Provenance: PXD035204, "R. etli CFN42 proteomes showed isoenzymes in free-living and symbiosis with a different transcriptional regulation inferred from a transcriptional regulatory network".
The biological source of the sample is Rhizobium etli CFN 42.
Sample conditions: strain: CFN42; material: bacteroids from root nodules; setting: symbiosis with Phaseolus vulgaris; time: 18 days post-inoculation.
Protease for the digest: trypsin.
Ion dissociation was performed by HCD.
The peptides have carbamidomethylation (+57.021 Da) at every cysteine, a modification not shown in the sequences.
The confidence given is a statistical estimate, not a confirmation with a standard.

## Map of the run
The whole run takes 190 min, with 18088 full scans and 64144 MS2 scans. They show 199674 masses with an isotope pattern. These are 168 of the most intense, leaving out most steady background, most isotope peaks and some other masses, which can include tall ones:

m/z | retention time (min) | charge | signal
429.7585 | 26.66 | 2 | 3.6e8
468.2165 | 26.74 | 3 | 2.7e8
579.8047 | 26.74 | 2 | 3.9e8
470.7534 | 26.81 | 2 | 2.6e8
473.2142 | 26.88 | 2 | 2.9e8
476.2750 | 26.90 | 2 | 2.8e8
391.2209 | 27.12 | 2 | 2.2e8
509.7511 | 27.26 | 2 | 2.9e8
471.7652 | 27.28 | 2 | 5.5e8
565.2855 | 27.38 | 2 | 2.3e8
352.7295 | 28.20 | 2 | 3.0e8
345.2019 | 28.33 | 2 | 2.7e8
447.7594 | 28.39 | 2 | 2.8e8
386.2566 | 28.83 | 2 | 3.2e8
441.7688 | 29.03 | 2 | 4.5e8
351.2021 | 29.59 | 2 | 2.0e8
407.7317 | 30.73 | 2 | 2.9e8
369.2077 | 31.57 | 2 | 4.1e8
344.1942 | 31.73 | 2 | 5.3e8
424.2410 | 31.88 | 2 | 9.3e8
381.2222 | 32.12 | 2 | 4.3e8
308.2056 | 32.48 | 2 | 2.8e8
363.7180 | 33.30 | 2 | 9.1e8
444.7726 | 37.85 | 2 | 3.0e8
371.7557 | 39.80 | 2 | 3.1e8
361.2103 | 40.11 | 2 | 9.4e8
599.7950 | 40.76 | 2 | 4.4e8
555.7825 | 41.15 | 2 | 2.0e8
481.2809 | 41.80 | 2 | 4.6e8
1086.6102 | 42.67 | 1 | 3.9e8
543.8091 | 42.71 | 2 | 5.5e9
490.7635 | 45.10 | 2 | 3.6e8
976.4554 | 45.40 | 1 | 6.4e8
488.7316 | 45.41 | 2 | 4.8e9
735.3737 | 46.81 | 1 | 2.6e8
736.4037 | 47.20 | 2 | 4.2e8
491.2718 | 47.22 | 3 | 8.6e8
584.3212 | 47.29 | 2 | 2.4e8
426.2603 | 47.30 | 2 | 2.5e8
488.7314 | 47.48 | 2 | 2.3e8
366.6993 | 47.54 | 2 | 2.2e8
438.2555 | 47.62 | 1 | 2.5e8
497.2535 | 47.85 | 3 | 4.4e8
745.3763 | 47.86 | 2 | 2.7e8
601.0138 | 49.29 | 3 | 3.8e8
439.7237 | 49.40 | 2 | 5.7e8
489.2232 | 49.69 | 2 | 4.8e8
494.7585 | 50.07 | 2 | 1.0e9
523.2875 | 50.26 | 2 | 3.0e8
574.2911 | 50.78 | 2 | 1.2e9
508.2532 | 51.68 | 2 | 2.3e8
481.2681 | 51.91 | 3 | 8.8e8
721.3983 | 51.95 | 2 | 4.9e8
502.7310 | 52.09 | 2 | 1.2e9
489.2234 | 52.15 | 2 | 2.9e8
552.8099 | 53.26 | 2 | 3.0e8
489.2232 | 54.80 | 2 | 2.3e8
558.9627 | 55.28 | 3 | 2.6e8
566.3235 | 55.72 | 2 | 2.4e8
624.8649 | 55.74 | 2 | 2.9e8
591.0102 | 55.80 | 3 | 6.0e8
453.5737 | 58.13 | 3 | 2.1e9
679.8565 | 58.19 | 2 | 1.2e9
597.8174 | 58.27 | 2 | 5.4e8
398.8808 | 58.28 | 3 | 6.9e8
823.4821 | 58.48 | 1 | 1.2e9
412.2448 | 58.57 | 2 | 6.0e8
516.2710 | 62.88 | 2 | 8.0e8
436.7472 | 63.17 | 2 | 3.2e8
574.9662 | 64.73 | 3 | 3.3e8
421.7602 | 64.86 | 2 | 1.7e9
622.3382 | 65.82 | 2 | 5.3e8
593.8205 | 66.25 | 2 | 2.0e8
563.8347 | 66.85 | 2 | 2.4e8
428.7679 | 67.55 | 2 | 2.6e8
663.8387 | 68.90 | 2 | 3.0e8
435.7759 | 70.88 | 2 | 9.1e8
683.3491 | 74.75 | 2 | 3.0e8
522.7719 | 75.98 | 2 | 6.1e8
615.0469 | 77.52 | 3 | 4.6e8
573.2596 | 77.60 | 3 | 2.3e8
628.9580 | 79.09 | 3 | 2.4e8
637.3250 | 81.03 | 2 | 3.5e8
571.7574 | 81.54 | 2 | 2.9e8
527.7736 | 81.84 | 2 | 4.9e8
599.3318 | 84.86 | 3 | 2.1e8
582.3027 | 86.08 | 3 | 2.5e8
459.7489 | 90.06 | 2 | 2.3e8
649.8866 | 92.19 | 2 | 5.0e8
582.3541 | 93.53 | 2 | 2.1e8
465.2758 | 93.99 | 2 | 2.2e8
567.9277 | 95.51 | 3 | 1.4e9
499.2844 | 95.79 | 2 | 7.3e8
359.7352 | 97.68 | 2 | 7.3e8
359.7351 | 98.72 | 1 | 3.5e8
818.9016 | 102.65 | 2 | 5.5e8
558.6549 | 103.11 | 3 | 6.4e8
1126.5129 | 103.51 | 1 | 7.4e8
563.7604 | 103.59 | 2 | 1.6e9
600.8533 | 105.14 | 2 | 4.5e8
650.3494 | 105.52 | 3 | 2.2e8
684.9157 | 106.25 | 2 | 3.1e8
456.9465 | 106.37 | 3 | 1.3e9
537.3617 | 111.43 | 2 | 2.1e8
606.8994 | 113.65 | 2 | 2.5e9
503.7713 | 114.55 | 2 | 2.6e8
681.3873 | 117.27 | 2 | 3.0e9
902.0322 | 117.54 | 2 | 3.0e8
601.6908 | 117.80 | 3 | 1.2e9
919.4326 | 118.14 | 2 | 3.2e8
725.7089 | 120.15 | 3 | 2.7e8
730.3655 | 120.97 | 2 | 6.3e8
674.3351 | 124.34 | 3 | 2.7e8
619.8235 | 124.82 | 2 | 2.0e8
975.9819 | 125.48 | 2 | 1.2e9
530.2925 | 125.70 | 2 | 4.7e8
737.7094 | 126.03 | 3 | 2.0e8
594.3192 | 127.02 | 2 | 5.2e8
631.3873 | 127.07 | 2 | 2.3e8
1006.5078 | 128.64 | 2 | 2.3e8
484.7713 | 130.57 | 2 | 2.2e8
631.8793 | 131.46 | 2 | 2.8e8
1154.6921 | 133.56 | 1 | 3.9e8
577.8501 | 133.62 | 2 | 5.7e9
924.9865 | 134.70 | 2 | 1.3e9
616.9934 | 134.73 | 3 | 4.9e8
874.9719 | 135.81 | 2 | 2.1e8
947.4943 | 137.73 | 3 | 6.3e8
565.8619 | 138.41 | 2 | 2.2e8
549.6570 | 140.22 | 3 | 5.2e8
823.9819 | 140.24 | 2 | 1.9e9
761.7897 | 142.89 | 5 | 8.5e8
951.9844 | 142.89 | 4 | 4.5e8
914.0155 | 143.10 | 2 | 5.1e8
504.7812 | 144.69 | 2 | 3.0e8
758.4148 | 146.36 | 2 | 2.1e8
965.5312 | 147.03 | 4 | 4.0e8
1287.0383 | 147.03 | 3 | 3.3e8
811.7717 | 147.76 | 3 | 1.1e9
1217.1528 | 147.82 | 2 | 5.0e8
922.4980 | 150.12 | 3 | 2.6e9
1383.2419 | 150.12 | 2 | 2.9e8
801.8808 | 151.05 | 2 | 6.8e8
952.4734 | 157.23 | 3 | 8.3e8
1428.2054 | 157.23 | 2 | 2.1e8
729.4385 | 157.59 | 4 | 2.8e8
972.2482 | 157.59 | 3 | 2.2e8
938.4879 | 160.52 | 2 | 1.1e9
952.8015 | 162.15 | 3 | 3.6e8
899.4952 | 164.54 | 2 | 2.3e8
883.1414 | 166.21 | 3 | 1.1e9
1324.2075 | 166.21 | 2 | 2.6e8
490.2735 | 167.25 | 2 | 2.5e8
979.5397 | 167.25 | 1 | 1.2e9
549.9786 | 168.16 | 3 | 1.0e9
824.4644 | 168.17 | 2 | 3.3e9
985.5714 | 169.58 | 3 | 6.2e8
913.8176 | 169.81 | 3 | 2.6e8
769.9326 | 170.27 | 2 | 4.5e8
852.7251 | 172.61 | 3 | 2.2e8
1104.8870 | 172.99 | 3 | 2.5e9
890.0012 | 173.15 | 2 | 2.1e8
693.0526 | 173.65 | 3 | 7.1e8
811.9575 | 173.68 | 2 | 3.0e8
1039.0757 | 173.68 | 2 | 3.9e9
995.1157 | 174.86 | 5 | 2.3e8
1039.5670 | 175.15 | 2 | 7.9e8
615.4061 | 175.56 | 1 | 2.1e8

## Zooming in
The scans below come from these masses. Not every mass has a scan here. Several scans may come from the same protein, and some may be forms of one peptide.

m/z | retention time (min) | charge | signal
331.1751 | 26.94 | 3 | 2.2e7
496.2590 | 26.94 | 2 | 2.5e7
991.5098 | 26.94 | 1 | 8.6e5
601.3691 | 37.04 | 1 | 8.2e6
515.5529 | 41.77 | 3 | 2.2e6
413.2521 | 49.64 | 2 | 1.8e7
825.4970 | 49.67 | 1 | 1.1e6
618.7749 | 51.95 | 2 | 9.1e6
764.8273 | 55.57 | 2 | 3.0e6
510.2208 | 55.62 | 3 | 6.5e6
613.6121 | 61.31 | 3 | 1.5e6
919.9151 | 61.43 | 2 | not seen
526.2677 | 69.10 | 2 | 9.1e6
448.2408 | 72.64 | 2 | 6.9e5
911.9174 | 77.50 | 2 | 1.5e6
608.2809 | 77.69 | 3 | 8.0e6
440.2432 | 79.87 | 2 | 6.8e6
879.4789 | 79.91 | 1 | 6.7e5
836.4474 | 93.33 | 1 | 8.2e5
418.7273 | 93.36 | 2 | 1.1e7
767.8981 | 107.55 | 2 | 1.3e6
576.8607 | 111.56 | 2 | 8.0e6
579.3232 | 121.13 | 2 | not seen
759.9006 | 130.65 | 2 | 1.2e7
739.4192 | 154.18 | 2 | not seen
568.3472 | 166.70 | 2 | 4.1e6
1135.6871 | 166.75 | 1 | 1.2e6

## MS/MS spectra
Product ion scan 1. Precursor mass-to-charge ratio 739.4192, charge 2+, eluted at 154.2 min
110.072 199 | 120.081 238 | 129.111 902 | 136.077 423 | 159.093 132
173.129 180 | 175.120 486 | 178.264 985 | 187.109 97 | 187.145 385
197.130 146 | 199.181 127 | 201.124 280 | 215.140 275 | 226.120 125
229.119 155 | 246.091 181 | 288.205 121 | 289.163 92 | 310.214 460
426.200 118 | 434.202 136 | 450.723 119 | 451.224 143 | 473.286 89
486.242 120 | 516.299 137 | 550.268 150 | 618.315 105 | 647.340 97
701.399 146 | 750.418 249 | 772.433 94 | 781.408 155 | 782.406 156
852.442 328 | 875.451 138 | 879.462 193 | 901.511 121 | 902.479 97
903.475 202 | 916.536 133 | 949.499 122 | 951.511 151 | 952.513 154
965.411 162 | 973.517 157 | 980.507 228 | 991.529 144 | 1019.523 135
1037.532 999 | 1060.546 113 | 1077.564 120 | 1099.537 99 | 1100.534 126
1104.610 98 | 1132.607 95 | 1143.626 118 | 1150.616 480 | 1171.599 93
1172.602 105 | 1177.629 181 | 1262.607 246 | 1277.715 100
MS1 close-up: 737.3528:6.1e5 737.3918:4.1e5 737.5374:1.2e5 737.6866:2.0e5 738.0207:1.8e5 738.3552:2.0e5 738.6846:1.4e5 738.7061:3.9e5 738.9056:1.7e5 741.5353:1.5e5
Ion assignments: 1037.532: y_9, 175.120: y_1, 1150.616: y_10, 310.214: b_3-H2O, 136.077: immonium Y, 187.145: a_2, 215.140: b_2, 750.418: y_6, 980.507: y_8, 879.462: y_7, 197.130: b_2-H2O, 1019.523: y_9-H2O, 288.205: y_2, 1132.607: y_10-H2O
Interpretation: LTILGTEGYIELR (99%)
From: Probable oxidoreductase protein (RHE_PB00155, Q2K281)
Further peaks fit a co-eluting peptide: DVPHSHGVAAAGYVASWYAVR [z=3] - 781.408: y_6, 852.442: y_7, 951.511: y_8, 1099.537: b_12, 1171.599: y_10

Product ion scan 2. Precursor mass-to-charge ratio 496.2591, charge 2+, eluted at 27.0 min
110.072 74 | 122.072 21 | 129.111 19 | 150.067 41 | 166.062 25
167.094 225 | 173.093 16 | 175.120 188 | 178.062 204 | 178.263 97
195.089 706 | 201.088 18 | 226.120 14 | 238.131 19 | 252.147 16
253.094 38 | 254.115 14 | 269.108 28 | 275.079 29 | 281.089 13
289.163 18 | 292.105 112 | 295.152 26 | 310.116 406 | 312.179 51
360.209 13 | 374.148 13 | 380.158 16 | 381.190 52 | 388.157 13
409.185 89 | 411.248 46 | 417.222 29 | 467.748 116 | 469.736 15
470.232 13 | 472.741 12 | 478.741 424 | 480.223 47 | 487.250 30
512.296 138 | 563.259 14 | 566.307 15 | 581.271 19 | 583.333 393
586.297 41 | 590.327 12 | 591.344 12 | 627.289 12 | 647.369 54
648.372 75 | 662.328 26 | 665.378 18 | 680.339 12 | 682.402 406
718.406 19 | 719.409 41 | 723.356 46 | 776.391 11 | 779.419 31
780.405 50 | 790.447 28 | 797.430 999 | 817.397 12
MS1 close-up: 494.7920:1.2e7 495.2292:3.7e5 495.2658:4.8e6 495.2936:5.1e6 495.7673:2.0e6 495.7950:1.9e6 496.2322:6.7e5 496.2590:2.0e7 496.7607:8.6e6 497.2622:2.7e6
Ion assignments: 797.430: y_7, 195.089: b_2, 310.116: b_3, 682.402: y_6, 583.333: y_5, 167.094: a_2, 175.120: y_1, 512.296: y_4, 467.748: y_8²⁺, 292.105: b_3-H2O, 409.185: b_4, 110.072: immonium H, 381.190: a_4, 312.179: y_2, 780.405: y_7-NH3, 480.223: b_5, 411.248: y_3, 253.094: internal-HD, 779.419: y_7-H2O, 487.250: p-H2O²⁺, 662.328: b_7-H2O, 295.152: y_2-NH3, 581.271: b_6, 665.378: y_6-NH3, 173.093: internal-AT, 566.307: y_5-NH3, 563.259: b_6-H2O, 680.339: b_7, 817.397: b_8
Interpretation: GHDVATVHR (99%)
From: Glutamine-dependent NAD(+) synthetase (nadE, Q2K7N5)

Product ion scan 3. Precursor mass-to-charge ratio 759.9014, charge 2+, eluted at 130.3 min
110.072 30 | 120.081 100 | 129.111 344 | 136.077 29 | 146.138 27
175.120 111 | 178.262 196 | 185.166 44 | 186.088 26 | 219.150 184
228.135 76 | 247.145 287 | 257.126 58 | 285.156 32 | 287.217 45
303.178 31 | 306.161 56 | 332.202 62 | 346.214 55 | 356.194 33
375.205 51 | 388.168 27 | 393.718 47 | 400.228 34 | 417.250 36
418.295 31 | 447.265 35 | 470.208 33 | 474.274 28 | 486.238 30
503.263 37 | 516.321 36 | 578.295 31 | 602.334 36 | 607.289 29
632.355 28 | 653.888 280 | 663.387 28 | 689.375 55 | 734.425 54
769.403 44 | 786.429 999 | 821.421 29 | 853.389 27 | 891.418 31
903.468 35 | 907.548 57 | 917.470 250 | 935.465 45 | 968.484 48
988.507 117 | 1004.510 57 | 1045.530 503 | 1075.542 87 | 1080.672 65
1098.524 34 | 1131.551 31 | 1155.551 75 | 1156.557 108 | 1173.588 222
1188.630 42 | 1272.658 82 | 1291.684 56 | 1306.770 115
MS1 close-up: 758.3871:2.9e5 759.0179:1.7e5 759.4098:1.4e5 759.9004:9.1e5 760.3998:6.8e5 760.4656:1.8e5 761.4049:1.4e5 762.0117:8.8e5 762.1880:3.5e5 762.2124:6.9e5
Ion assignments: 786.429: y_7, 1045.530: y_10, 247.145: b_2, 917.470: y_8, 1173.588: y_11, 219.150: a_2, 988.507: y_9, 175.120: y_1, 1156.557: y_11-NH3, 120.081: immonium F, 1272.658: y_12, 228.135: internal-VQ, 257.126: internal-QGA, 346.214: b_3, 689.375: y_6, 375.205: internal-FVQ, 393.718: y_7²⁺, 769.403: y_7-NH3, 602.334: b_6, 356.194: internal-VQGA, 285.156: internal-VQG, 474.274: b_4, 632.355: y_5, 388.168: internal-QGAM, 186.088: internal-QG
Interpretation: VFVQGAMPGPVNFR (99%)
From: Glutamine-dependent NAD(+) synthetase (nadE, Q2K7N5)

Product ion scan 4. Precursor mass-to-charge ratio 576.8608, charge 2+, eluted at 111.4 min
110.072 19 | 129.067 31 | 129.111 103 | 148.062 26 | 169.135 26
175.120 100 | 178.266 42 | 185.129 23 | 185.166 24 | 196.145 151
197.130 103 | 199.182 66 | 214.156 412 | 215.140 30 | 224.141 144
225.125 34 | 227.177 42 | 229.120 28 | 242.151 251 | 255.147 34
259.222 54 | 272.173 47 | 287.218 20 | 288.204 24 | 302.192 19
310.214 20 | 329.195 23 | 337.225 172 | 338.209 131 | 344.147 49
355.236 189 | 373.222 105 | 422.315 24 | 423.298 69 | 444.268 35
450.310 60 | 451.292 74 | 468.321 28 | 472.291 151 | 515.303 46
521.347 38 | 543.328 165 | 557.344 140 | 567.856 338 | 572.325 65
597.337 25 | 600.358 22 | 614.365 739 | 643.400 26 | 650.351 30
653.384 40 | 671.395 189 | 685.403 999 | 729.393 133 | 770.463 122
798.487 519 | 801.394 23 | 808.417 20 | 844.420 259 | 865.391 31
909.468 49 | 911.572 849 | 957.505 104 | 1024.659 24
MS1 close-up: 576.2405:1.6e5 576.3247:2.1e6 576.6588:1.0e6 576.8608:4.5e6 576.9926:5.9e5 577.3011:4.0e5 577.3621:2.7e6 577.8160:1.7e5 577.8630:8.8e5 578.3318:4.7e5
Ion assignments: 685.403: y_7, 911.572: y_9, 614.365: y_6, 798.487: y_8, 214.156: a_2, 567.856: p-H2O²⁺, 242.151: b_2, 355.236: b_3, 337.225: b_3-H2O, 224.141: b_2-H2O, 557.344: y_5, 338.209: b_3-NH3, 175.120: y_1, 451.292: b_4-NH3, 199.182: internal-IL-CO, 450.310: b_4-H2O, 227.177: internal-IL, 521.347: b_5-H2O, 225.125: b_2-NH3, 129.067: internal-AG, 468.321: b_4, 597.337: y_6-NH3, 1024.659: y_10, 288.204: y_2, 185.129: internal-IA
Interpretation: QILIAGPTALR (99%)
From: ABC transporter protein (RHE_CH02346, Q2K7R0)

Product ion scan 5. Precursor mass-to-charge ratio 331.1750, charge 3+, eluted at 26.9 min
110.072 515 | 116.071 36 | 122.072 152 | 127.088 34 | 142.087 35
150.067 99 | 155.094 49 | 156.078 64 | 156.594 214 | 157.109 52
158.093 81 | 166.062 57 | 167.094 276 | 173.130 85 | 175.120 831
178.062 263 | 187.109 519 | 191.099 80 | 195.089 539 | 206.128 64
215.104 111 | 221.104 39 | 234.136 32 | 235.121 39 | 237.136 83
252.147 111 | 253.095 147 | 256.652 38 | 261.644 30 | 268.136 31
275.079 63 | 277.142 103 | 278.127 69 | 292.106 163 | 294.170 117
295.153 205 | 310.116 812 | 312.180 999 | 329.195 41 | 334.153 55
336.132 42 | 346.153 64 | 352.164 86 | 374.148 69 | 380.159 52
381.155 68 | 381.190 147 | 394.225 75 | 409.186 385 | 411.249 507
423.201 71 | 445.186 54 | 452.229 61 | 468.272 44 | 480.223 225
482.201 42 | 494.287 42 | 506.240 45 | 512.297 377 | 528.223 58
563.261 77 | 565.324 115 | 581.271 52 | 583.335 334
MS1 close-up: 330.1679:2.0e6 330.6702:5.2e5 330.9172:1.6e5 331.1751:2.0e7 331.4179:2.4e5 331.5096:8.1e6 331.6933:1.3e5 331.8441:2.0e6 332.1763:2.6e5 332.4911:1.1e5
Same neutral mass as scan 2, at another charge and at about the same time. Recurring here: that scan's b_4, b_5, b_6, y_1, y_2, y_3, y_4 and y_5.
Ion assignments: 312.180: y_2, 175.120: y_1, 310.116: b_3, 195.089: b_2, 187.109: internal-DV-CO, 110.072: immonium H, 411.249: y_3, 409.186: b_4, 512.297: y_4, 583.335: y_5, 167.094: a_2, 480.223: b_5, 156.594: y_2²⁺, 295.153: y_2-NH3, 292.106: b_3-H2O, 253.095: internal-HD, 381.190: a_4, 294.170: y_2-H2O, 565.324: y_5-H2O, 215.104: internal-DV, 352.164: internal-HDV, 237.136: internal-VH, 158.093: y_1-NH3, 563.261: b_6-H2O, 394.225: y_3-NH3, 423.201: internal-HDVA, 206.128: y_3²⁺, 452.229: a_5, 581.271: b_6, 157.109: y_1-H2O, 494.287: y_4-H2O, 256.652: y_4²⁺
Interpretation: GHDVATVHR (99%)
From: Glutamine-dependent NAD(+) synthetase (nadE, Q2K7N5)

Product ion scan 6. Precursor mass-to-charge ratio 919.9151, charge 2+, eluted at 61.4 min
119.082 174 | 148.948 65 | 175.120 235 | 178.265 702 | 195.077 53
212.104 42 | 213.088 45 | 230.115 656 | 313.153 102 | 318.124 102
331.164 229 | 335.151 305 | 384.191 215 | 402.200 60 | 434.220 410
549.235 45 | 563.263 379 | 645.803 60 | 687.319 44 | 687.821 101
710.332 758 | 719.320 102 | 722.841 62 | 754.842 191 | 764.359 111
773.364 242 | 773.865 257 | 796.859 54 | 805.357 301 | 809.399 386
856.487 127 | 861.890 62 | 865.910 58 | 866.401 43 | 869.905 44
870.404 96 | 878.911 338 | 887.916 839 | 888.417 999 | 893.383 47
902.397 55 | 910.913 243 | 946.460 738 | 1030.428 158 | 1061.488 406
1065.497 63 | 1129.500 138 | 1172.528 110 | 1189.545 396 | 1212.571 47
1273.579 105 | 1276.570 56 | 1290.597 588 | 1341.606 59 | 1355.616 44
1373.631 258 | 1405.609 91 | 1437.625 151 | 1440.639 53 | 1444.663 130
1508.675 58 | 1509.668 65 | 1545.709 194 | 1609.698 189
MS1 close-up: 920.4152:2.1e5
Ion assignments: 888.417: p-CH4SO²⁺ iso1, 887.916: p-CH4SO²⁺, 710.332: y_5, 946.460: y_7, 230.115: b_2, 1290.597: y_10, 434.220: y_3, 1061.488: y_8, 1189.545: y_9, 809.399: y_6, 563.263: y_4, 335.151: y_2, 805.357: y_13²⁺, 1373.631: y_11-CH4SO, 773.865: y_13-CH4SO²⁺ iso1, 910.913: p-H2O²⁺, 773.364: y_13-CH4SO²⁺, 175.120: y_1, 331.164: b_3, 384.191: b_4-H2O, 1545.709: y_13-CH4SO, 754.842: y_12²⁺, 1030.428: b_9, 1437.625: y_11, 1129.500: b_10, 1444.663: y_12-CH4SO, 1172.528: y_9-NH3, 1273.579: y_10-NH3, 313.153: b_3-H2O, 318.124: y_2-NH3, 719.320: y_11²⁺, 1405.609: b_12, 1509.668: y_12 iso1, 1065.497: b_10-CH4SO, 722.841: y_12-CH4SO²⁺, 402.200: b_4, 645.803: y_10²⁺, 1341.606: b_12-CH4SO, 1508.675: y_12, 1276.570: b_11, 1212.571: b_11-CH4SO, 549.235: b_5, 213.088: b_2-NH3, 687.319: y_11-CH4SO²⁺, 212.104: b_2-H2O
Interpretation: TQTAM[Oxidation]TQDHVFEVCR (99%)
From: Probable oxidoreductase protein (RHE_PB00155, Q2K281)

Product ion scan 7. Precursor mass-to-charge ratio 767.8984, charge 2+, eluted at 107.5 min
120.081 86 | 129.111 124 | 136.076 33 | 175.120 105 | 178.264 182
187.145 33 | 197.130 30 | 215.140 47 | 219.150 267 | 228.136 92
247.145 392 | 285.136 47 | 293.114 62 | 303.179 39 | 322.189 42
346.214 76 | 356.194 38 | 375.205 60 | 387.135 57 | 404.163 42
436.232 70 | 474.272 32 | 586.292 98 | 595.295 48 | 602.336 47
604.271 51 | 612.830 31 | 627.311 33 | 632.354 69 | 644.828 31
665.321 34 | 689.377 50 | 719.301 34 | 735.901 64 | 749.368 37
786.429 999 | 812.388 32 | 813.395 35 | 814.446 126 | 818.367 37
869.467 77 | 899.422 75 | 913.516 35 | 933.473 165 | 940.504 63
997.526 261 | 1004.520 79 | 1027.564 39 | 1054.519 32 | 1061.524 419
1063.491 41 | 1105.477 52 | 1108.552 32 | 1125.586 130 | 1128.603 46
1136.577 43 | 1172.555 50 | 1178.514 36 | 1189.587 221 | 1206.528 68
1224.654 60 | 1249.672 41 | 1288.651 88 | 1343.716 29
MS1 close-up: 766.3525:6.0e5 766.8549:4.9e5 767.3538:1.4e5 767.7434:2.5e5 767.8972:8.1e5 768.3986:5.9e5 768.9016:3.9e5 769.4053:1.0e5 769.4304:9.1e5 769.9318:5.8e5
Against scan 3, this peptide measures about 15.99 Da heavier. The peaks in common include that scan's b_2, b_3, b_4, b_6, y_1, y_5, y_6 and y_7. Shifted by that mass: that scan's y_8 to 933.473, y_10 to 1061.524, y_11 to 1189.587, y_12 to 1288.651.
Ion assignments: 786.429: y_7, 1061.524: y_10, 247.145: b_2, 219.150: a_2, 997.526: y_10-CH4SO, 1189.587: y_11, 933.473: y_8, 1125.586: y_11-CH4SO, 175.120: y_1, 228.136: internal-VQ, 1288.651: y_12, 120.081: immonium F, 869.467: y_8-CH4SO, 346.214: b_3, 436.232: y_3, 632.354: y_5, 735.901: p-CH4SO²⁺, 940.504: y_9-CH4SO, 375.205: internal-FVQ, 1224.654: y_12-CH4SO, 689.377: y_6, 1172.555: y_11-NH3, 595.295: y_11²⁺, 602.336: b_6, 322.189: y_2, 404.163: internal-QGAM[Oxidation], 356.194: internal-VQGA, 749.368: b_7, 474.272: b_4, 644.828: y_12²⁺, 612.830: y_12-CH4SO²⁺, 197.130: internal-PV
Interpretation: VFVQGAM[Oxidation]PGPVNFR (99%)
From: Glutamine-dependent NAD(+) synthetase (nadE, Q2K7N5)

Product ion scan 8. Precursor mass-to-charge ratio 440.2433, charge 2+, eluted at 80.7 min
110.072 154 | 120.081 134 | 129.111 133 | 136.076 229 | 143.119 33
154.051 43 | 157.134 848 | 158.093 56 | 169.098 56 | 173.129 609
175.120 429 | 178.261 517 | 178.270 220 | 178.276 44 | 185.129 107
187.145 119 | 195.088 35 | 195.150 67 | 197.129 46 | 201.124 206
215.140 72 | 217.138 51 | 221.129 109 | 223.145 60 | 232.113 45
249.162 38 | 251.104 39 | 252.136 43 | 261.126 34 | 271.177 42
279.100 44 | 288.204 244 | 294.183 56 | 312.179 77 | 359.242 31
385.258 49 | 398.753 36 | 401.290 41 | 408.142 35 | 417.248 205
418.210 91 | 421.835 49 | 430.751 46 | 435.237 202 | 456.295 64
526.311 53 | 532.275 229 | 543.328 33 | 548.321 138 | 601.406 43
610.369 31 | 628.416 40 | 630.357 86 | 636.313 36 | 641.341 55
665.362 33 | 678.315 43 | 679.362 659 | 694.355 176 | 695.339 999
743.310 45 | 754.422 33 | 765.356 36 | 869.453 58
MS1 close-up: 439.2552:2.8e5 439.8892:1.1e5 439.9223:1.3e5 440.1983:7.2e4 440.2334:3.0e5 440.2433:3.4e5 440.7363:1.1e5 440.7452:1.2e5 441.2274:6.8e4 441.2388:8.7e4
Ion assignments: 679.362: y_5, 173.129: a_2, 175.120: y_1, 136.076: immonium Y, 201.124: b_2, 435.237: y_3, 548.321: y_4, 418.210: y_3-NH3, 158.093: y_1-NH3
Interpretation: TVMLPYR (98%)
From: Glutamine-dependent NAD(+) synthetase (nadE, Q2K7N5)

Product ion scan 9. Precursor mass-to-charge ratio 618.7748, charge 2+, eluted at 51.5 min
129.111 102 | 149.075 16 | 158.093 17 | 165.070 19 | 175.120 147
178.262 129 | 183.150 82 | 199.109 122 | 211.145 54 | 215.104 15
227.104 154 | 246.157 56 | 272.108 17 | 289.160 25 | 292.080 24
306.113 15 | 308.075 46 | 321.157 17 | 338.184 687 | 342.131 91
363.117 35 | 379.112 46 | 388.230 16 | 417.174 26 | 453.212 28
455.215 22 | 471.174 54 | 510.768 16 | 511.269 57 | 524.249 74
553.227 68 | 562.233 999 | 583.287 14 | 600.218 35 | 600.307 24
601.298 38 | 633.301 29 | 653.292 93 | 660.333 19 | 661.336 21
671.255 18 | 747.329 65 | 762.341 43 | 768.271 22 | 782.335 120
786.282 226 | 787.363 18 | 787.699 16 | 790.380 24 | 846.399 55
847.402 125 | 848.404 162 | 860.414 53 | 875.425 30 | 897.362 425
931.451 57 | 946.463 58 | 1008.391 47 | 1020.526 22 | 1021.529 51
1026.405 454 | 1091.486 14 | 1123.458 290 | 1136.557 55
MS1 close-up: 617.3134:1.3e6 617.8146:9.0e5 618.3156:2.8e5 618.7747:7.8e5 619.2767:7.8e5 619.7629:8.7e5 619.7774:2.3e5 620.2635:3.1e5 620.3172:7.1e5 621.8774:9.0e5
Ion assignments: 562.233: y_9²⁺, 338.184: y_2, 1026.405: y_8, 897.362: y_7, 1123.458: y_9, 227.104: internal-PE, 175.120: y_1, 199.109: internal-PE-CO, 782.335: y_6, 653.292: y_5, 342.131: internal-PED, 183.150: a_2, 524.249: y_4, 553.227: y_9-H2O²⁺, 471.174: internal-PEDE, 211.145: b_2, 1008.391: y_8-H2O, 600.218: internal-PEDEE, 453.212: y_3, 455.215: b_4, 671.255: internal-PEDEEA, 158.093: y_1-NH3, 321.157: y_2-NH3
Interpretation: IPEDEEADYR (99%)
From: Glutamine-dependent NAD(+) synthetase (nadE, Q2K7N5)

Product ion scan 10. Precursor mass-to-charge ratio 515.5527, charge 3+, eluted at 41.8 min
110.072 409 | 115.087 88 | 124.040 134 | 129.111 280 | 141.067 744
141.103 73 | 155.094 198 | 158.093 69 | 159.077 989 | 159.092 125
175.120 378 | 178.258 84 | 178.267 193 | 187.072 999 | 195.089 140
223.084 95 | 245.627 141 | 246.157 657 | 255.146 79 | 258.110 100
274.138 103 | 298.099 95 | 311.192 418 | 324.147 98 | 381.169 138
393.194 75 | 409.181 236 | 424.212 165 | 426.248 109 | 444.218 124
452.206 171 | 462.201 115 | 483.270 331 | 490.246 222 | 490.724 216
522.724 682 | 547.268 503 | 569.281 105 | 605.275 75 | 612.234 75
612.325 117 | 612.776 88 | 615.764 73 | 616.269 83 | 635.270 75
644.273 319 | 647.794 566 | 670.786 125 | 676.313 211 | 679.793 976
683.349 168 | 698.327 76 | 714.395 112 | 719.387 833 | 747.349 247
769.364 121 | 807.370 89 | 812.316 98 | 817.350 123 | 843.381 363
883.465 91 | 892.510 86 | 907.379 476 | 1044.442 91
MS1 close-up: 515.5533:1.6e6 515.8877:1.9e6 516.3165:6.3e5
Ion assignments: 187.072: b_2, 159.077: a_2, 679.793: y_12²⁺, 522.724: y_9²⁺, 246.157: y_2, 647.794: y_12-CH4SO²⁺, 547.268: y_5, 907.379: y_8, 110.072: immonium H, 175.120: y_1, 843.381: y_8-CH4SO, 483.270: y_5-CH4SO, 644.273: y_11²⁺, 747.349: y_7, 490.246: y_4, 490.724: y_9-CH4SO²⁺, 676.313: y_6, 452.206: internal-AGWH, 683.349: y_7-CH4SO, 245.627: y_4²⁺, 381.169: internal-GWH, 159.092: immonium W, 670.786: y_12-H2O²⁺, 426.248: y_4-CH4SO, 274.138: y_5²⁺, 258.110: b_3, 324.147: internal-WH, 298.099: internal-HC, 1044.442: y_9, 616.269: y_10²⁺ iso1, 393.194: y_3, 635.270: y_11-H2O²⁺, 615.764: y_10²⁺, 158.093: y_1-NH3
Interpretation: GEAGWHCAEGPM[Oxidation]AR (99%)
From: Glutamine-dependent NAD(+) synthetase (nadE, Q2K7N5)

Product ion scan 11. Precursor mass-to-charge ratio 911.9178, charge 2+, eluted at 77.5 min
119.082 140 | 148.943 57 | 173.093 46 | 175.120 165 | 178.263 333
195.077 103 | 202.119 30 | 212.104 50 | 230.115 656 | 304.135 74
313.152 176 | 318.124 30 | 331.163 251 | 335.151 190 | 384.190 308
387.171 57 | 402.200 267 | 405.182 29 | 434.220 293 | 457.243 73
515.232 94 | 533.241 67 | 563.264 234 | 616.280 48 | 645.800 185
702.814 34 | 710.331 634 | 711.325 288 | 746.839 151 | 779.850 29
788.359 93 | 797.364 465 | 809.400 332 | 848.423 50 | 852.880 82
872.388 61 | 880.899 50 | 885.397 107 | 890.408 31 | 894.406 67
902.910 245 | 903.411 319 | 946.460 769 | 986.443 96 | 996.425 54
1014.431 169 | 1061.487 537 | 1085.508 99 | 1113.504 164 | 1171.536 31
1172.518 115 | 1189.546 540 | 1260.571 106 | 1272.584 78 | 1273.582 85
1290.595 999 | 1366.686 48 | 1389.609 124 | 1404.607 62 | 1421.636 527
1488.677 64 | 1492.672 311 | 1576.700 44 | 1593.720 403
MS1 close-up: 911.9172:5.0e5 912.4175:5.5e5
Against scan 6, the neutral mass is about 15.99 Da lighter. Recurring here: scan 6's y_4, y_5, y_6, y_7, y_8, y_9, y_10 and y_10²⁺. Shifted by that mass: scan 6's b_5 to 533.241, b_9 to 1014.431, b_10 to 1113.504, b_11 to 1260.571, b_12 to 1389.609.
Ion assignments: 1290.595: y_10, 946.460: y_7, 230.115: b_2, 710.331: y_5, 1189.546: y_9, 1061.487: y_8, 1421.636: y_11, 797.364: y_13²⁺, 1593.720: y_13, 809.400: y_6, 903.411: p-NH3²⁺, 1492.672: y_12, 384.190: b_4-H2O, 434.220: y_3, 711.325: y_11²⁺, 402.200: b_4, 331.163: b_3, 902.910: p-H2O²⁺, 563.264: y_4, 335.151: y_2, 645.800: y_10²⁺, 313.152: b_3-H2O, 1014.431: b_9, 175.120: y_1, 1113.504: b_10, 746.839: y_12²⁺, 1389.609: b_12, 1172.518: y_9-NH3, 1260.571: b_11, 1085.508: a_10, 986.443: a_9, 515.232: b_5-H2O, 788.359: y_13-H2O²⁺, 1273.582: y_10-H2O iso1, 852.880: y_14-NH3²⁺, 1272.584: y_10-H2O, 304.135: internal-TAM, 533.241: b_5, 1488.677: b_13, 1404.607: y_11-NH3, 996.425: b_9-H2O, 212.104: b_2-H2O, 616.280: b_6-H2O, 173.093: internal-TA, 1576.700: y_13-NH3, 702.814: y_11-NH3²⁺, 1171.536: y_9-H2O, 202.119: a_2, 318.124: y_2-NH3, 405.182: internal-TAMT
Interpretation: TQTAMTQDHVFEVCR (99%)
From: Probable oxidoreductase protein (RHE_PB00155, Q2K281)

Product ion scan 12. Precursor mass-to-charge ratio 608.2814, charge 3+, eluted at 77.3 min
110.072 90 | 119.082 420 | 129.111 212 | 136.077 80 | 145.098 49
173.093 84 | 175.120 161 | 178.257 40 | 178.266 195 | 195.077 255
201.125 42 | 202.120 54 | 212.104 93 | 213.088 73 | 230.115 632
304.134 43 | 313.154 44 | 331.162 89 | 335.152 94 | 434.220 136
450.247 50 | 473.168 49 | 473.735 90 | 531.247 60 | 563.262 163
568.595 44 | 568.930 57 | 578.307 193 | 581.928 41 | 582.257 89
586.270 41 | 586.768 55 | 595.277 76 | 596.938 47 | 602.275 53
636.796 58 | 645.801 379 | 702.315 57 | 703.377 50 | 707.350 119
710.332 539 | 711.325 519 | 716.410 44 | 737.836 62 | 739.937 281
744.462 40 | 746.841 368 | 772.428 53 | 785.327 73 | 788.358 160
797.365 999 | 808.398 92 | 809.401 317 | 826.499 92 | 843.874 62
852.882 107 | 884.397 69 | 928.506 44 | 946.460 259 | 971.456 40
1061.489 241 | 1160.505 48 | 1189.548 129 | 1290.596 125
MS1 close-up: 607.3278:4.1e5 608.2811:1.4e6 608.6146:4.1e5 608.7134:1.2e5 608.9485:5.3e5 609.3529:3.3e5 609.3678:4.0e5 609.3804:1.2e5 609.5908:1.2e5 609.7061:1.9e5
Same neutral mass as scan 11, in a different charge state and at about the same time. Shared peaks include that scan's y_7, y_8, y_9, y_10, y_10²⁺, y_11²⁺, y_12²⁺ and y_13²⁺.
Ion assignments: 797.365: y_13²⁺, 230.115: b_2, 710.332: y_5, 711.325: y_11²⁺, 645.801: y_10²⁺, 746.841: y_12²⁺, 809.401: y_6, 946.460: y_7, 1061.489: y_8, 563.262: y_4, 175.120: y_1, 788.358: y_13-H2O²⁺, 434.220: y_3, 1189.548: y_9, 1290.596: y_10, 852.882: y_14-NH3²⁺, 335.152: y_2, 212.104: b_2-H2O, 473.735: y_7²⁺, 110.072: immonium H, 331.162: b_3, 173.093: internal-TA, 595.277: y_9²⁺, 213.088: b_2-NH3, 737.836: y_12-H2O²⁺, 531.247: y_8²⁺, 636.796: y_10-H2O²⁺, 702.315: y_11-H2O²⁺, 586.768: y_9-NH3²⁺, 202.120: a_2, 602.275: p-H2O³⁺, 145.098: internal-TA-CO, 313.154: b_3-H2O, 304.134: internal-TAM, 586.270: y_9-H2O²⁺
Interpretation: TQTAMTQDHVFEVCR (99%)
From: Probable oxidoreductase protein (RHE_PB00155, Q2K281)

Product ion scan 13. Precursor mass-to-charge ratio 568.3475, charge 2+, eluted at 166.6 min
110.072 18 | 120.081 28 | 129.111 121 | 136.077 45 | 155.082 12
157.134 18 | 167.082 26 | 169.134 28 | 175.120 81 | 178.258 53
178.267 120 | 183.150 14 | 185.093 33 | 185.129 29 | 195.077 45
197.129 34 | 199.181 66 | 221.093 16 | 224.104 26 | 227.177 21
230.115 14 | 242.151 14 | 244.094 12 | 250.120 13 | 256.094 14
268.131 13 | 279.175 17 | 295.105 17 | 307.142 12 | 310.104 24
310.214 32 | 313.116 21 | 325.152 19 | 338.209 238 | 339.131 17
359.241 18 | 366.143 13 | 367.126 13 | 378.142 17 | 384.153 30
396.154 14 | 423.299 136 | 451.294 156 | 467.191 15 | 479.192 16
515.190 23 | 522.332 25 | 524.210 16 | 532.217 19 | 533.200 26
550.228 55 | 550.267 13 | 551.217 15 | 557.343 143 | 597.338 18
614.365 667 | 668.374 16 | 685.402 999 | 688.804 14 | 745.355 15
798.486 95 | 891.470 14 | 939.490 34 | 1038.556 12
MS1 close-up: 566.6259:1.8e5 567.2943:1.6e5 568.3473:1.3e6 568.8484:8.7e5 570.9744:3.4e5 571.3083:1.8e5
Against scan 4, the neutral mass is about 17.03 Da lighter. Recurring here: that scan's y_1, y_5, y_6, y_7 and y_8. Moved by the same mass: that scan's b_3 to 338.209, b_4 to 451.294.
Ion assignments: 685.402: y_7, 614.365: y_6, 338.209: b_3, 451.294: b_4, 557.343: y_5, 423.299: a_4, 798.486: y_8, 175.120: y_1, 199.181: internal-IL-CO, 197.129: a_2, 310.214: a_3, 185.129: internal-IA, 522.332: b_5, 227.177: internal-IL, 157.134: internal-IA-CO, 597.338: y_6-NH3, 359.241: y_3, 279.175: y_5²⁺, 668.374: y_7-NH3, 242.151: internal-IAG, 155.082: internal-GP
Interpretation: [Gln->pyro-Glu]-QILIAGPTALR (99%)
From: ABC transporter protein (RHE_CH02346, Q2K7R0)

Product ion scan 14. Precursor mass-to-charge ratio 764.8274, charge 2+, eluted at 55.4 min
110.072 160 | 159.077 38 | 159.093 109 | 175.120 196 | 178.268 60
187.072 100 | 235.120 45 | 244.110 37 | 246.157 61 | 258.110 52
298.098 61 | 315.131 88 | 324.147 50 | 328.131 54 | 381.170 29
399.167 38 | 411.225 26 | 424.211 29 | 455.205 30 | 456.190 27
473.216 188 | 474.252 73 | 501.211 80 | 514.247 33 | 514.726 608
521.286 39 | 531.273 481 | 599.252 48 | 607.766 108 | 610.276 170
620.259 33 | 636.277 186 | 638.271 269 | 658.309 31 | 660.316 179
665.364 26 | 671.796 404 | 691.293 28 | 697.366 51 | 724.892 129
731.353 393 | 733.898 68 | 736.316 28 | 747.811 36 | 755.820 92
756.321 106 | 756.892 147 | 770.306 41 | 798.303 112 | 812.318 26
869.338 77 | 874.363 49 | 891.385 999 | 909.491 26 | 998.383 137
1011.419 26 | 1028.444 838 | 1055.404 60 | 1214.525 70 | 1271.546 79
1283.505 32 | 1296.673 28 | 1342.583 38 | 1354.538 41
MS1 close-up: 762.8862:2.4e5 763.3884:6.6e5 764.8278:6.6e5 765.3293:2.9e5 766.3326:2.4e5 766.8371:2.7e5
Compared with scan 10, the neutral mass is about 16.00 Da lighter. Recurring here: scan 10's b_2, b_3, y_1 and y_2. Shifted by that mass: that scan's y_4 to 474.252, y_5 to 531.273, y_6 to 660.316, y_7 to 731.353, y_8 to 891.385.
Ion assignments: 891.385: y_8, 1028.444: y_9, 514.726: y_9²⁺, 531.273: y_5, 671.796: y_12²⁺, 731.353: y_7, 638.271: b_6, 175.120: y_1, 473.216: a_5, 636.277: y_11²⁺, 660.316: y_6, 610.276: a_6, 110.072: immonium H, 998.383: b_9, 798.303: b_7, 159.093: immonium W, 607.766: y_10²⁺, 756.321: p-NH3²⁺, 187.072: b_2, 755.820: p-H2O²⁺, 315.131: b_4, 501.211: b_5, 1271.546: y_11, 869.338: b_8, 474.252: y_4, 1214.525: y_10, 298.098: internal-HC, 246.157: y_2, 1055.404: b_10, 258.110: b_3, 324.147: internal-WH, 874.363: y_8-NH3, 599.252: y_10-NH3²⁺, 1354.538: b_13, 770.306: a_7, 159.077: a_2, 1342.583: y_12, 244.110: internal-GW, 514.247: y_5-NH3, 620.259: b_6-H2O, 1283.505: b_12, 381.170: internal-GWH, 736.316: y_13²⁺, 1011.419: y_9-NH3
Interpretation: GEAGWHCAEGPMAR (99%)
From: Glutamine-dependent NAD(+) synthetase (nadE, Q2K7N5)

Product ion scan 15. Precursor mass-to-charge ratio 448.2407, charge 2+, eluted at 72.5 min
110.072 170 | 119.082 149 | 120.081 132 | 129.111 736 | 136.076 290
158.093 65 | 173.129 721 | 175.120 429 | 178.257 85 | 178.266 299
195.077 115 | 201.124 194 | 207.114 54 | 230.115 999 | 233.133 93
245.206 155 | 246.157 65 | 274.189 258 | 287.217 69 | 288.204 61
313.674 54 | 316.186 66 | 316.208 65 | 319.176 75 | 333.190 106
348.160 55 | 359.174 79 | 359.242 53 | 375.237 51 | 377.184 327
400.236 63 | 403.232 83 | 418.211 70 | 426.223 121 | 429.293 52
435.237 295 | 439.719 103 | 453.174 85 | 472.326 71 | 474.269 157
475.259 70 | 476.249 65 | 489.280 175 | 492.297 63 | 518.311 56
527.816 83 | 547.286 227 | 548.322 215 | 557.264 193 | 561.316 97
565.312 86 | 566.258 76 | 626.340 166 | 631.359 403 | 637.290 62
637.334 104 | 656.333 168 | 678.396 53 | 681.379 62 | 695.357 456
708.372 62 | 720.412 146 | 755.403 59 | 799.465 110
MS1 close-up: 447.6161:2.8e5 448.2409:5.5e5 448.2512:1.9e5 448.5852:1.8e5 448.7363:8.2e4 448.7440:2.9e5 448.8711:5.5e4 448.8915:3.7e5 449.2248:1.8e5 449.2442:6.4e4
Compared with scan 8, this peptide measures about 15.99 Da heavier. Shared peaks include that scan's b_2, y_1, y_3 and y_4. Shifted by that mass: that scan's y_5 to 695.357.
Ion assignments: 173.129: a_2, 695.357: y_5, 175.120: y_1, 631.359: y_5-CH4SO, 435.237: y_3, 136.076: immonium Y, 548.322: y_4, 201.124: b_2, 418.211: y_3-NH3, 158.093: y_1-NH3, 348.160: b_3
Interpretation: TVM[Oxidation]LPYR (95%)
From: Glutamine-dependent NAD(+) synthetase (nadE, Q2K7N5)

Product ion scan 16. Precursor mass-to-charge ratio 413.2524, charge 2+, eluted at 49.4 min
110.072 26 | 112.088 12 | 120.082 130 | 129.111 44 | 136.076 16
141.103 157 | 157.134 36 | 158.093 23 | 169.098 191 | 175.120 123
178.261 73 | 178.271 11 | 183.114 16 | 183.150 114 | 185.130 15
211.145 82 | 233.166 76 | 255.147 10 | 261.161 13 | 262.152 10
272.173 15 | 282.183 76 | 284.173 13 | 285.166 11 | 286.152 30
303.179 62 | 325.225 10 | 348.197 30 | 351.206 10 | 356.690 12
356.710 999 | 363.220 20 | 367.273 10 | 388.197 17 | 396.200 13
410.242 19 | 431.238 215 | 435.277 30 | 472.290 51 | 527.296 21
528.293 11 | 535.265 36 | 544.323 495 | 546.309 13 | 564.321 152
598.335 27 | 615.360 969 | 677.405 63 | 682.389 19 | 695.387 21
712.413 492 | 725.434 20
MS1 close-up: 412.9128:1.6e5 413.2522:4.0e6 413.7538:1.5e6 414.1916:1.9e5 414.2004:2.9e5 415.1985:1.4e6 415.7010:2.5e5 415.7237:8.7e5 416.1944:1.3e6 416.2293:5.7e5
Ion assignments: 356.710: y_6²⁺, 615.360: y_5, 544.323: y_4, 712.413: y_6, 431.238: y_3, 169.098: internal-PA, 141.103: internal-PA-CO, 175.120: y_1, 183.150: a_2, 211.145: b_2, 282.183: b_3, 303.179: y_2, 157.134: internal-AL-CO, 348.197: y_6-NH3²⁺, 286.152: y_2-NH3, 598.335: y_5-NH3, 158.093: y_1-NH3, 527.296: y_4-NH3, 695.387: y_6-NH3, 410.242: internal-PALQ, 185.130: internal-AL, 112.088: immonium R-NH3, 285.166: y_2-H2O
Interpretation: LPALQQR (99%)
From: Hypothetical conserved protein (RHE_CH01051, Q2KBC6)

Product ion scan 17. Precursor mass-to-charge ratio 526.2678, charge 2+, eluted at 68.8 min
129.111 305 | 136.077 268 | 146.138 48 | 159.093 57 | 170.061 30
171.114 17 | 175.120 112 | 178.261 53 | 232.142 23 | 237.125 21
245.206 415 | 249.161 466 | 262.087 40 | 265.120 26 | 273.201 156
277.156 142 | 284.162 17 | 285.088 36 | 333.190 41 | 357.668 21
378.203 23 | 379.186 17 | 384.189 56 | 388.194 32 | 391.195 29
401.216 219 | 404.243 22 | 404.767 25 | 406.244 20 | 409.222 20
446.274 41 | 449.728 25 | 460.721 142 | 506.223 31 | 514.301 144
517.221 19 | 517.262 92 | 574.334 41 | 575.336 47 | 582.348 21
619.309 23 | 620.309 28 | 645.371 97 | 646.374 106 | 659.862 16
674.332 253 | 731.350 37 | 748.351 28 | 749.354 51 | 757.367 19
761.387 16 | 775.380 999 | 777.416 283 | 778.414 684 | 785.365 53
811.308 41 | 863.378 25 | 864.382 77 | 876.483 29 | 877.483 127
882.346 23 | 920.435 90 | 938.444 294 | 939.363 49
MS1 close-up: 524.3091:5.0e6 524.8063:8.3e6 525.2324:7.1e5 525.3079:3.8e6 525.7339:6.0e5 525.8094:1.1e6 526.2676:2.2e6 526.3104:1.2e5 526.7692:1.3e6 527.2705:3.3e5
Ion assignments: 775.380: y_6, 249.161: a_2, 938.444: y_7, 136.077: immonium Y, 674.332: y_5, 401.216: y_3, 514.301: y_4, 277.156: b_2, 460.721: y_7-H2O²⁺, 175.120: y_1, 517.262: p-H2O²⁺, 920.435: y_7-H2O, 384.189: y_3-NH3, 262.087: internal-TC, 388.194: y_6²⁺, 265.120: internal-YT, 378.203: b_3, 237.125: internal-YT-CO, 757.367: y_6-H2O, 379.186: y_6-H2O²⁺
Interpretation: IYTCLPER (99%)
From: Hypothetical conserved protein (RHE_CH01051, Q2KBC6)

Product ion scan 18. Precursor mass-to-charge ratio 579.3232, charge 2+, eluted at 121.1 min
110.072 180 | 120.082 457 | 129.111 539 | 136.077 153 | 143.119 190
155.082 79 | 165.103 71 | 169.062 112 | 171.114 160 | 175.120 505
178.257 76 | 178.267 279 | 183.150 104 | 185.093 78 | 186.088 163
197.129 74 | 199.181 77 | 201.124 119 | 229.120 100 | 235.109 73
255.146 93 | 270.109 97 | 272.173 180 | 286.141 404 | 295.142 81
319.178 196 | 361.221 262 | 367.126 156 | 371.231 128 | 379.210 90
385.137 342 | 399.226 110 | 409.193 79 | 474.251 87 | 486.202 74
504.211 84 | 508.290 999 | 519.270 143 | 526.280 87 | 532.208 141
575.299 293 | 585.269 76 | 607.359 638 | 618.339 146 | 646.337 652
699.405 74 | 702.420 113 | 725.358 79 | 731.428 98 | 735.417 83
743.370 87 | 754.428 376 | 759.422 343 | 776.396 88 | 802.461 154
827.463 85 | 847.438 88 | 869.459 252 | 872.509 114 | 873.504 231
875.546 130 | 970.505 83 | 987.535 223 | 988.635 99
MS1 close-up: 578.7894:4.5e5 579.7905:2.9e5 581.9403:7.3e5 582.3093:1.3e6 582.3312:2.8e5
Ion assignments: 646.337: y_6, 175.120: y_1, 286.141: b_3, 759.422: y_7, 575.299: y_5, 987.535: y_9, 143.119: a_2, 272.173: y_2, 171.114: b_2, 371.231: a_4, 872.509: y_8, 399.226: b_4, 255.146: y_2-NH3, 474.251: y_4, 970.505: y_9-NH3
Interpretation: VADLLATAMPR (99%)
From: Probable transcriptional regulator protein, TetR family (RHE_PF00373, Q2JYS3)
Further peaks fit a co-eluting peptide: EGTDFVFSVR [z=2] - 361.221: y_3, 508.290: y_4, 607.359: y_5, 754.428: y_6, 869.459: y_7

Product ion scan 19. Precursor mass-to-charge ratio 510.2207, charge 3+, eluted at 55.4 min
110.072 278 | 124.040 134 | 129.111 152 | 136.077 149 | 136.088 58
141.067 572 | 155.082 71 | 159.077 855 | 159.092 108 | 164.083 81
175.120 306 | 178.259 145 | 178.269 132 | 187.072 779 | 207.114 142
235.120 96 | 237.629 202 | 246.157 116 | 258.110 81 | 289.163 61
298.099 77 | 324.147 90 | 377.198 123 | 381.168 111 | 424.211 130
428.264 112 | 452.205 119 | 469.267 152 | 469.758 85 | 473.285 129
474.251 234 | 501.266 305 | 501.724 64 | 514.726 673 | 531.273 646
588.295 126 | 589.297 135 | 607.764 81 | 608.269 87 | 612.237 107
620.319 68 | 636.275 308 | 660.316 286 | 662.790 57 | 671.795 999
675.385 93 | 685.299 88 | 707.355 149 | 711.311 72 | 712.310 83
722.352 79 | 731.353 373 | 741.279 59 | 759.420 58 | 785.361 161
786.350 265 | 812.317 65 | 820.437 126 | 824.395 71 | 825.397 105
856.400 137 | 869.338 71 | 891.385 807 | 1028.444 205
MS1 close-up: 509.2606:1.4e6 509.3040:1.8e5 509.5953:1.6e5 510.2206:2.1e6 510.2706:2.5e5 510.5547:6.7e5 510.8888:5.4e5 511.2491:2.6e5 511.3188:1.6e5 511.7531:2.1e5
The same neutral mass as scan 14, in a different charge state and at about the same time. The peaks in common include scan 14's y_6, y_7, y_8, y_9, y_9²⁺, y_10²⁺, y_11²⁺ and y_12²⁺.
Ion assignments: 671.795: y_12²⁺, 159.077: a_2, 891.385: y_8, 187.072: b_2, 514.726: y_9²⁺, 531.273: y_5, 731.353: y_7, 636.275: y_11²⁺, 175.120: y_1, 660.316: y_6, 110.072: immonium H, 474.251: y_4, 1028.444: y_9, 237.629: y_4²⁺, 377.198: y_3, 452.205: internal-AGWH, 246.157: y_2, 381.168: internal-GWH, 159.092: immonium W, 324.147: internal-WH, 608.269: y_10²⁺ iso1, 258.110: b_3, 607.764: y_10²⁺, 298.099: internal-HC, 869.338: b_8, 155.082: internal-GP, 662.790: y_12-H2O²⁺
Interpretation: GEAGWHCAEGPMAR (99%)
From: Glutamine-dependent NAD(+) synthetase (nadE, Q2K7N5)
Further peaks fit a co-eluting peptide: AAGHASSEIICGPVR [z=3] - 428.264: y_4, 588.295: y_5, 711.311: b_8, 824.395: b_9

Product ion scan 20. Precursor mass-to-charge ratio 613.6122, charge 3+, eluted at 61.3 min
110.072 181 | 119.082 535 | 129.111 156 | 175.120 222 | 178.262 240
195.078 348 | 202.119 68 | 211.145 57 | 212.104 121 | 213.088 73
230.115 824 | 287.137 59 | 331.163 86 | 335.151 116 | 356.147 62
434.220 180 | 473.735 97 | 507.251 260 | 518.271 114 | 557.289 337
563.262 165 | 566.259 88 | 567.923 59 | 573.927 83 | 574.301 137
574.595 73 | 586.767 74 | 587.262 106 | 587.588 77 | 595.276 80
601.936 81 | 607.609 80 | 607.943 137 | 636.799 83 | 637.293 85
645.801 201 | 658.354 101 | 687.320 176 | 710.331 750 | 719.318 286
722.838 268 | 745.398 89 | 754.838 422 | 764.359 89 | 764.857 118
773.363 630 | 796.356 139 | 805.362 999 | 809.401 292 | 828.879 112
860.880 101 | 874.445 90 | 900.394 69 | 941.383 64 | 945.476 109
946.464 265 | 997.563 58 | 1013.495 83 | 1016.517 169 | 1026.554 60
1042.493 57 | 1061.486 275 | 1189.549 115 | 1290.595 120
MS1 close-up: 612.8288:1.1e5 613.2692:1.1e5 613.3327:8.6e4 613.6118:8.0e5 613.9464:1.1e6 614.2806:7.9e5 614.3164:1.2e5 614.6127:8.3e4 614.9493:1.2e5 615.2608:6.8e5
Same neutral mass as scan 6, in a different charge state and at about the same time. Shared peaks include scan 6's y_7, y_8, y_9, y_10, y_10²⁺, y_11²⁺, y_12²⁺ and y_13²⁺.
Ion assignments: 805.362: y_13²⁺, 230.115: b_2, 710.331: y_5, 773.363: y_13-CH4SO²⁺, 754.838: y_12²⁺, 809.401: y_6, 719.318: y_11²⁺, 1061.486: y_8, 722.838: y_12-CH4SO²⁺, 946.464: y_7, 175.120: y_1, 645.801: y_10²⁺, 110.072: immonium H, 434.220: y_3, 687.320: y_11-CH4SO²⁺, 563.262: y_4, 796.356: y_13-H2O²⁺, 607.943: p-NH3³⁺, 212.104: b_2-H2O, 1290.595: y_10, 335.151: y_2, 1189.549: y_9, 860.880: y_14-NH3²⁺, 473.735: y_7²⁺, 331.163: b_3, 637.293: y_10-NH3²⁺, 636.799: y_10-H2O²⁺, 595.276: y_9²⁺, 607.609: p-H2O³⁺, 586.767: y_9-NH3²⁺, 213.088: b_2-NH3, 202.119: a_2
Interpretation: TQTAM[Oxidation]TQDHVFEVCR (99%)
From: Probable oxidoreductase protein (RHE_PB00155, Q2K281)

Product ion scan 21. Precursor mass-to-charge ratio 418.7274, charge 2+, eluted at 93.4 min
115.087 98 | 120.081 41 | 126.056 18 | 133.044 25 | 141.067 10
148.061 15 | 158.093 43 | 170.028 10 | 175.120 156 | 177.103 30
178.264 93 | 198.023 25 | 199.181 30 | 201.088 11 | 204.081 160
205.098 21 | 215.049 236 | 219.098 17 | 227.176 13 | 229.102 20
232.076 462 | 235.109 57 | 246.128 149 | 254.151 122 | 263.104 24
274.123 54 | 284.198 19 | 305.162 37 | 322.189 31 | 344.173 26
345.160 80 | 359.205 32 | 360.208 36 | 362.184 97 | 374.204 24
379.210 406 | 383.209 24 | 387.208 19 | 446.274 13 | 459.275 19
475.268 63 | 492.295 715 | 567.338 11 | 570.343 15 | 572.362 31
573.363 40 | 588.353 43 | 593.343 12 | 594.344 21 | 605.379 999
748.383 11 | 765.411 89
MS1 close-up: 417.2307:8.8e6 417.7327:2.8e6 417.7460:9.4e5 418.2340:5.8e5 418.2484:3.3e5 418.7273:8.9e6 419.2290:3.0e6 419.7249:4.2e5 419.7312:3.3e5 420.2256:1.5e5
Ion assignments: 605.379: y_5, 492.295: y_4, 232.076: b_2, 379.210: y_3, 204.081: a_2, 175.120: y_1, 246.128: internal-CL-CO, 362.184: y_3-NH3, 765.411: y_6, 345.160: b_3, 475.268: y_4-NH3, 274.123: internal-CL, 588.353: y_5-NH3, 158.093: y_1-NH3, 120.081: immonium F, 305.162: y_2-NH3, 322.189: y_2, 177.103: internal-GF-CO, 199.181: internal-LL-CO, 133.044: immonium C(cam), 383.209: y_6²⁺, 205.098: internal-GF, 284.198: internal-LLG, 387.208: internal-CLL, 227.176: internal-LL, 748.383: y_6-NH3
Interpretation: ACLLGFR (99%)
From: Glutamine-dependent NAD(+) synthetase (nadE, Q2K7N5)

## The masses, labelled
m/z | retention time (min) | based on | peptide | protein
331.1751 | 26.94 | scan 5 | GHDVATVHR | nadE
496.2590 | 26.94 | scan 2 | GHDVATVHR | nadE
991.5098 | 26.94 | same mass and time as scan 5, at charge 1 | GHDVATVHR | nadE
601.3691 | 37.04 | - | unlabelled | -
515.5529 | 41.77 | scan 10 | GEAGWHCAEGPM[Oxidation]AR | nadE
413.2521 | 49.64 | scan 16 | LPALQQR | Hypothetical conserved protein (Q2KBC6)
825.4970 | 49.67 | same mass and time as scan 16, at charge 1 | LPALQQR | Hypothetical conserved protein (Q2KBC6)
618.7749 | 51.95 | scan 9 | IPEDEEADYR | nadE
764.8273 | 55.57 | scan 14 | GEAGWHCAEGPMAR | nadE
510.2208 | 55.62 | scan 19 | GEAGWHCAEGPMAR | nadE
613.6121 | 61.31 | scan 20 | TQTAM[Oxidation]TQDHVFEVCR | Probable oxidoreductase protein (Q2K281)
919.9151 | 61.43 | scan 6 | TQTAM[Oxidation]TQDHVFEVCR | Probable oxidoreductase protein (Q2K281)
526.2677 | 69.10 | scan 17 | IYTCLPER | Hypothetical conserved protein (Q2KBC6)
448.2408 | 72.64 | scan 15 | TVM[Oxidation]LPYR | nadE
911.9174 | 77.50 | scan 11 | TQTAMTQDHVFEVCR | Probable oxidoreductase protein (Q2K281)
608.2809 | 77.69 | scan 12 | TQTAMTQDHVFEVCR | Probable oxidoreductase protein (Q2K281)
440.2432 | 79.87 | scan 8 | TVMLPYR | nadE
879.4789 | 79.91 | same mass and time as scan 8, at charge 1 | TVMLPYR | nadE
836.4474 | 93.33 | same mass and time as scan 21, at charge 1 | ACLLGFR | nadE
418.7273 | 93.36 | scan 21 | ACLLGFR | nadE
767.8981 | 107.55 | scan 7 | VFVQGAM[Oxidation]PGPVNFR | nadE
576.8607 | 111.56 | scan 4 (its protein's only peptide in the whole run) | QILIAGPTALR | ABC transporter protein (Q2K7R0) (rests on one peptide)
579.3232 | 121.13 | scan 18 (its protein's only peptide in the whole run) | VADLLATAMPR | Probable transcriptional regulator protein, TetR family (Q2JYS3) (rests on one peptide)
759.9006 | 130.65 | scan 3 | VFVQGAMPGPVNFR | nadE
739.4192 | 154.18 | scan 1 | LTILGTEGYIELR | Probable oxidoreductase protein (Q2K281)
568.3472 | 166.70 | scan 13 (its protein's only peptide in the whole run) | [Gln->pyro-Glu]-QILIAGPTALR | ABC transporter protein (Q2K7R0) (rests on one peptide)
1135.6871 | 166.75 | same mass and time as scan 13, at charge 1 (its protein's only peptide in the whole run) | [Gln->pyro-Glu]-QILIAGPTALR | ABC transporter protein (Q2K7R0) (rests on one peptide)

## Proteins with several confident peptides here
- Scans 1, 6, 11, 12 and 20: 2 peptides of Probable oxidoreductase protein (RHE_PB00155, Q2K281). These scans cover residues 249-261 and 307-321 of its 336 residues.
- Scans 2, 3, 5, 7, 8, 9, 10, 14, 15, 19 and 21: 6 peptides of Glutamine-dependent NAD(+) synthetase (nadE, Q2K7N5). These scans cover residues 134-147, 254-284, 323-329 and 510-518 of its 559 residues.
- Scans 16 and 17: 2 peptides of Hypothetical conserved protein (RHE_CH01051, Q2KBC6). These scans cover residues 7-21 of its 113 residues.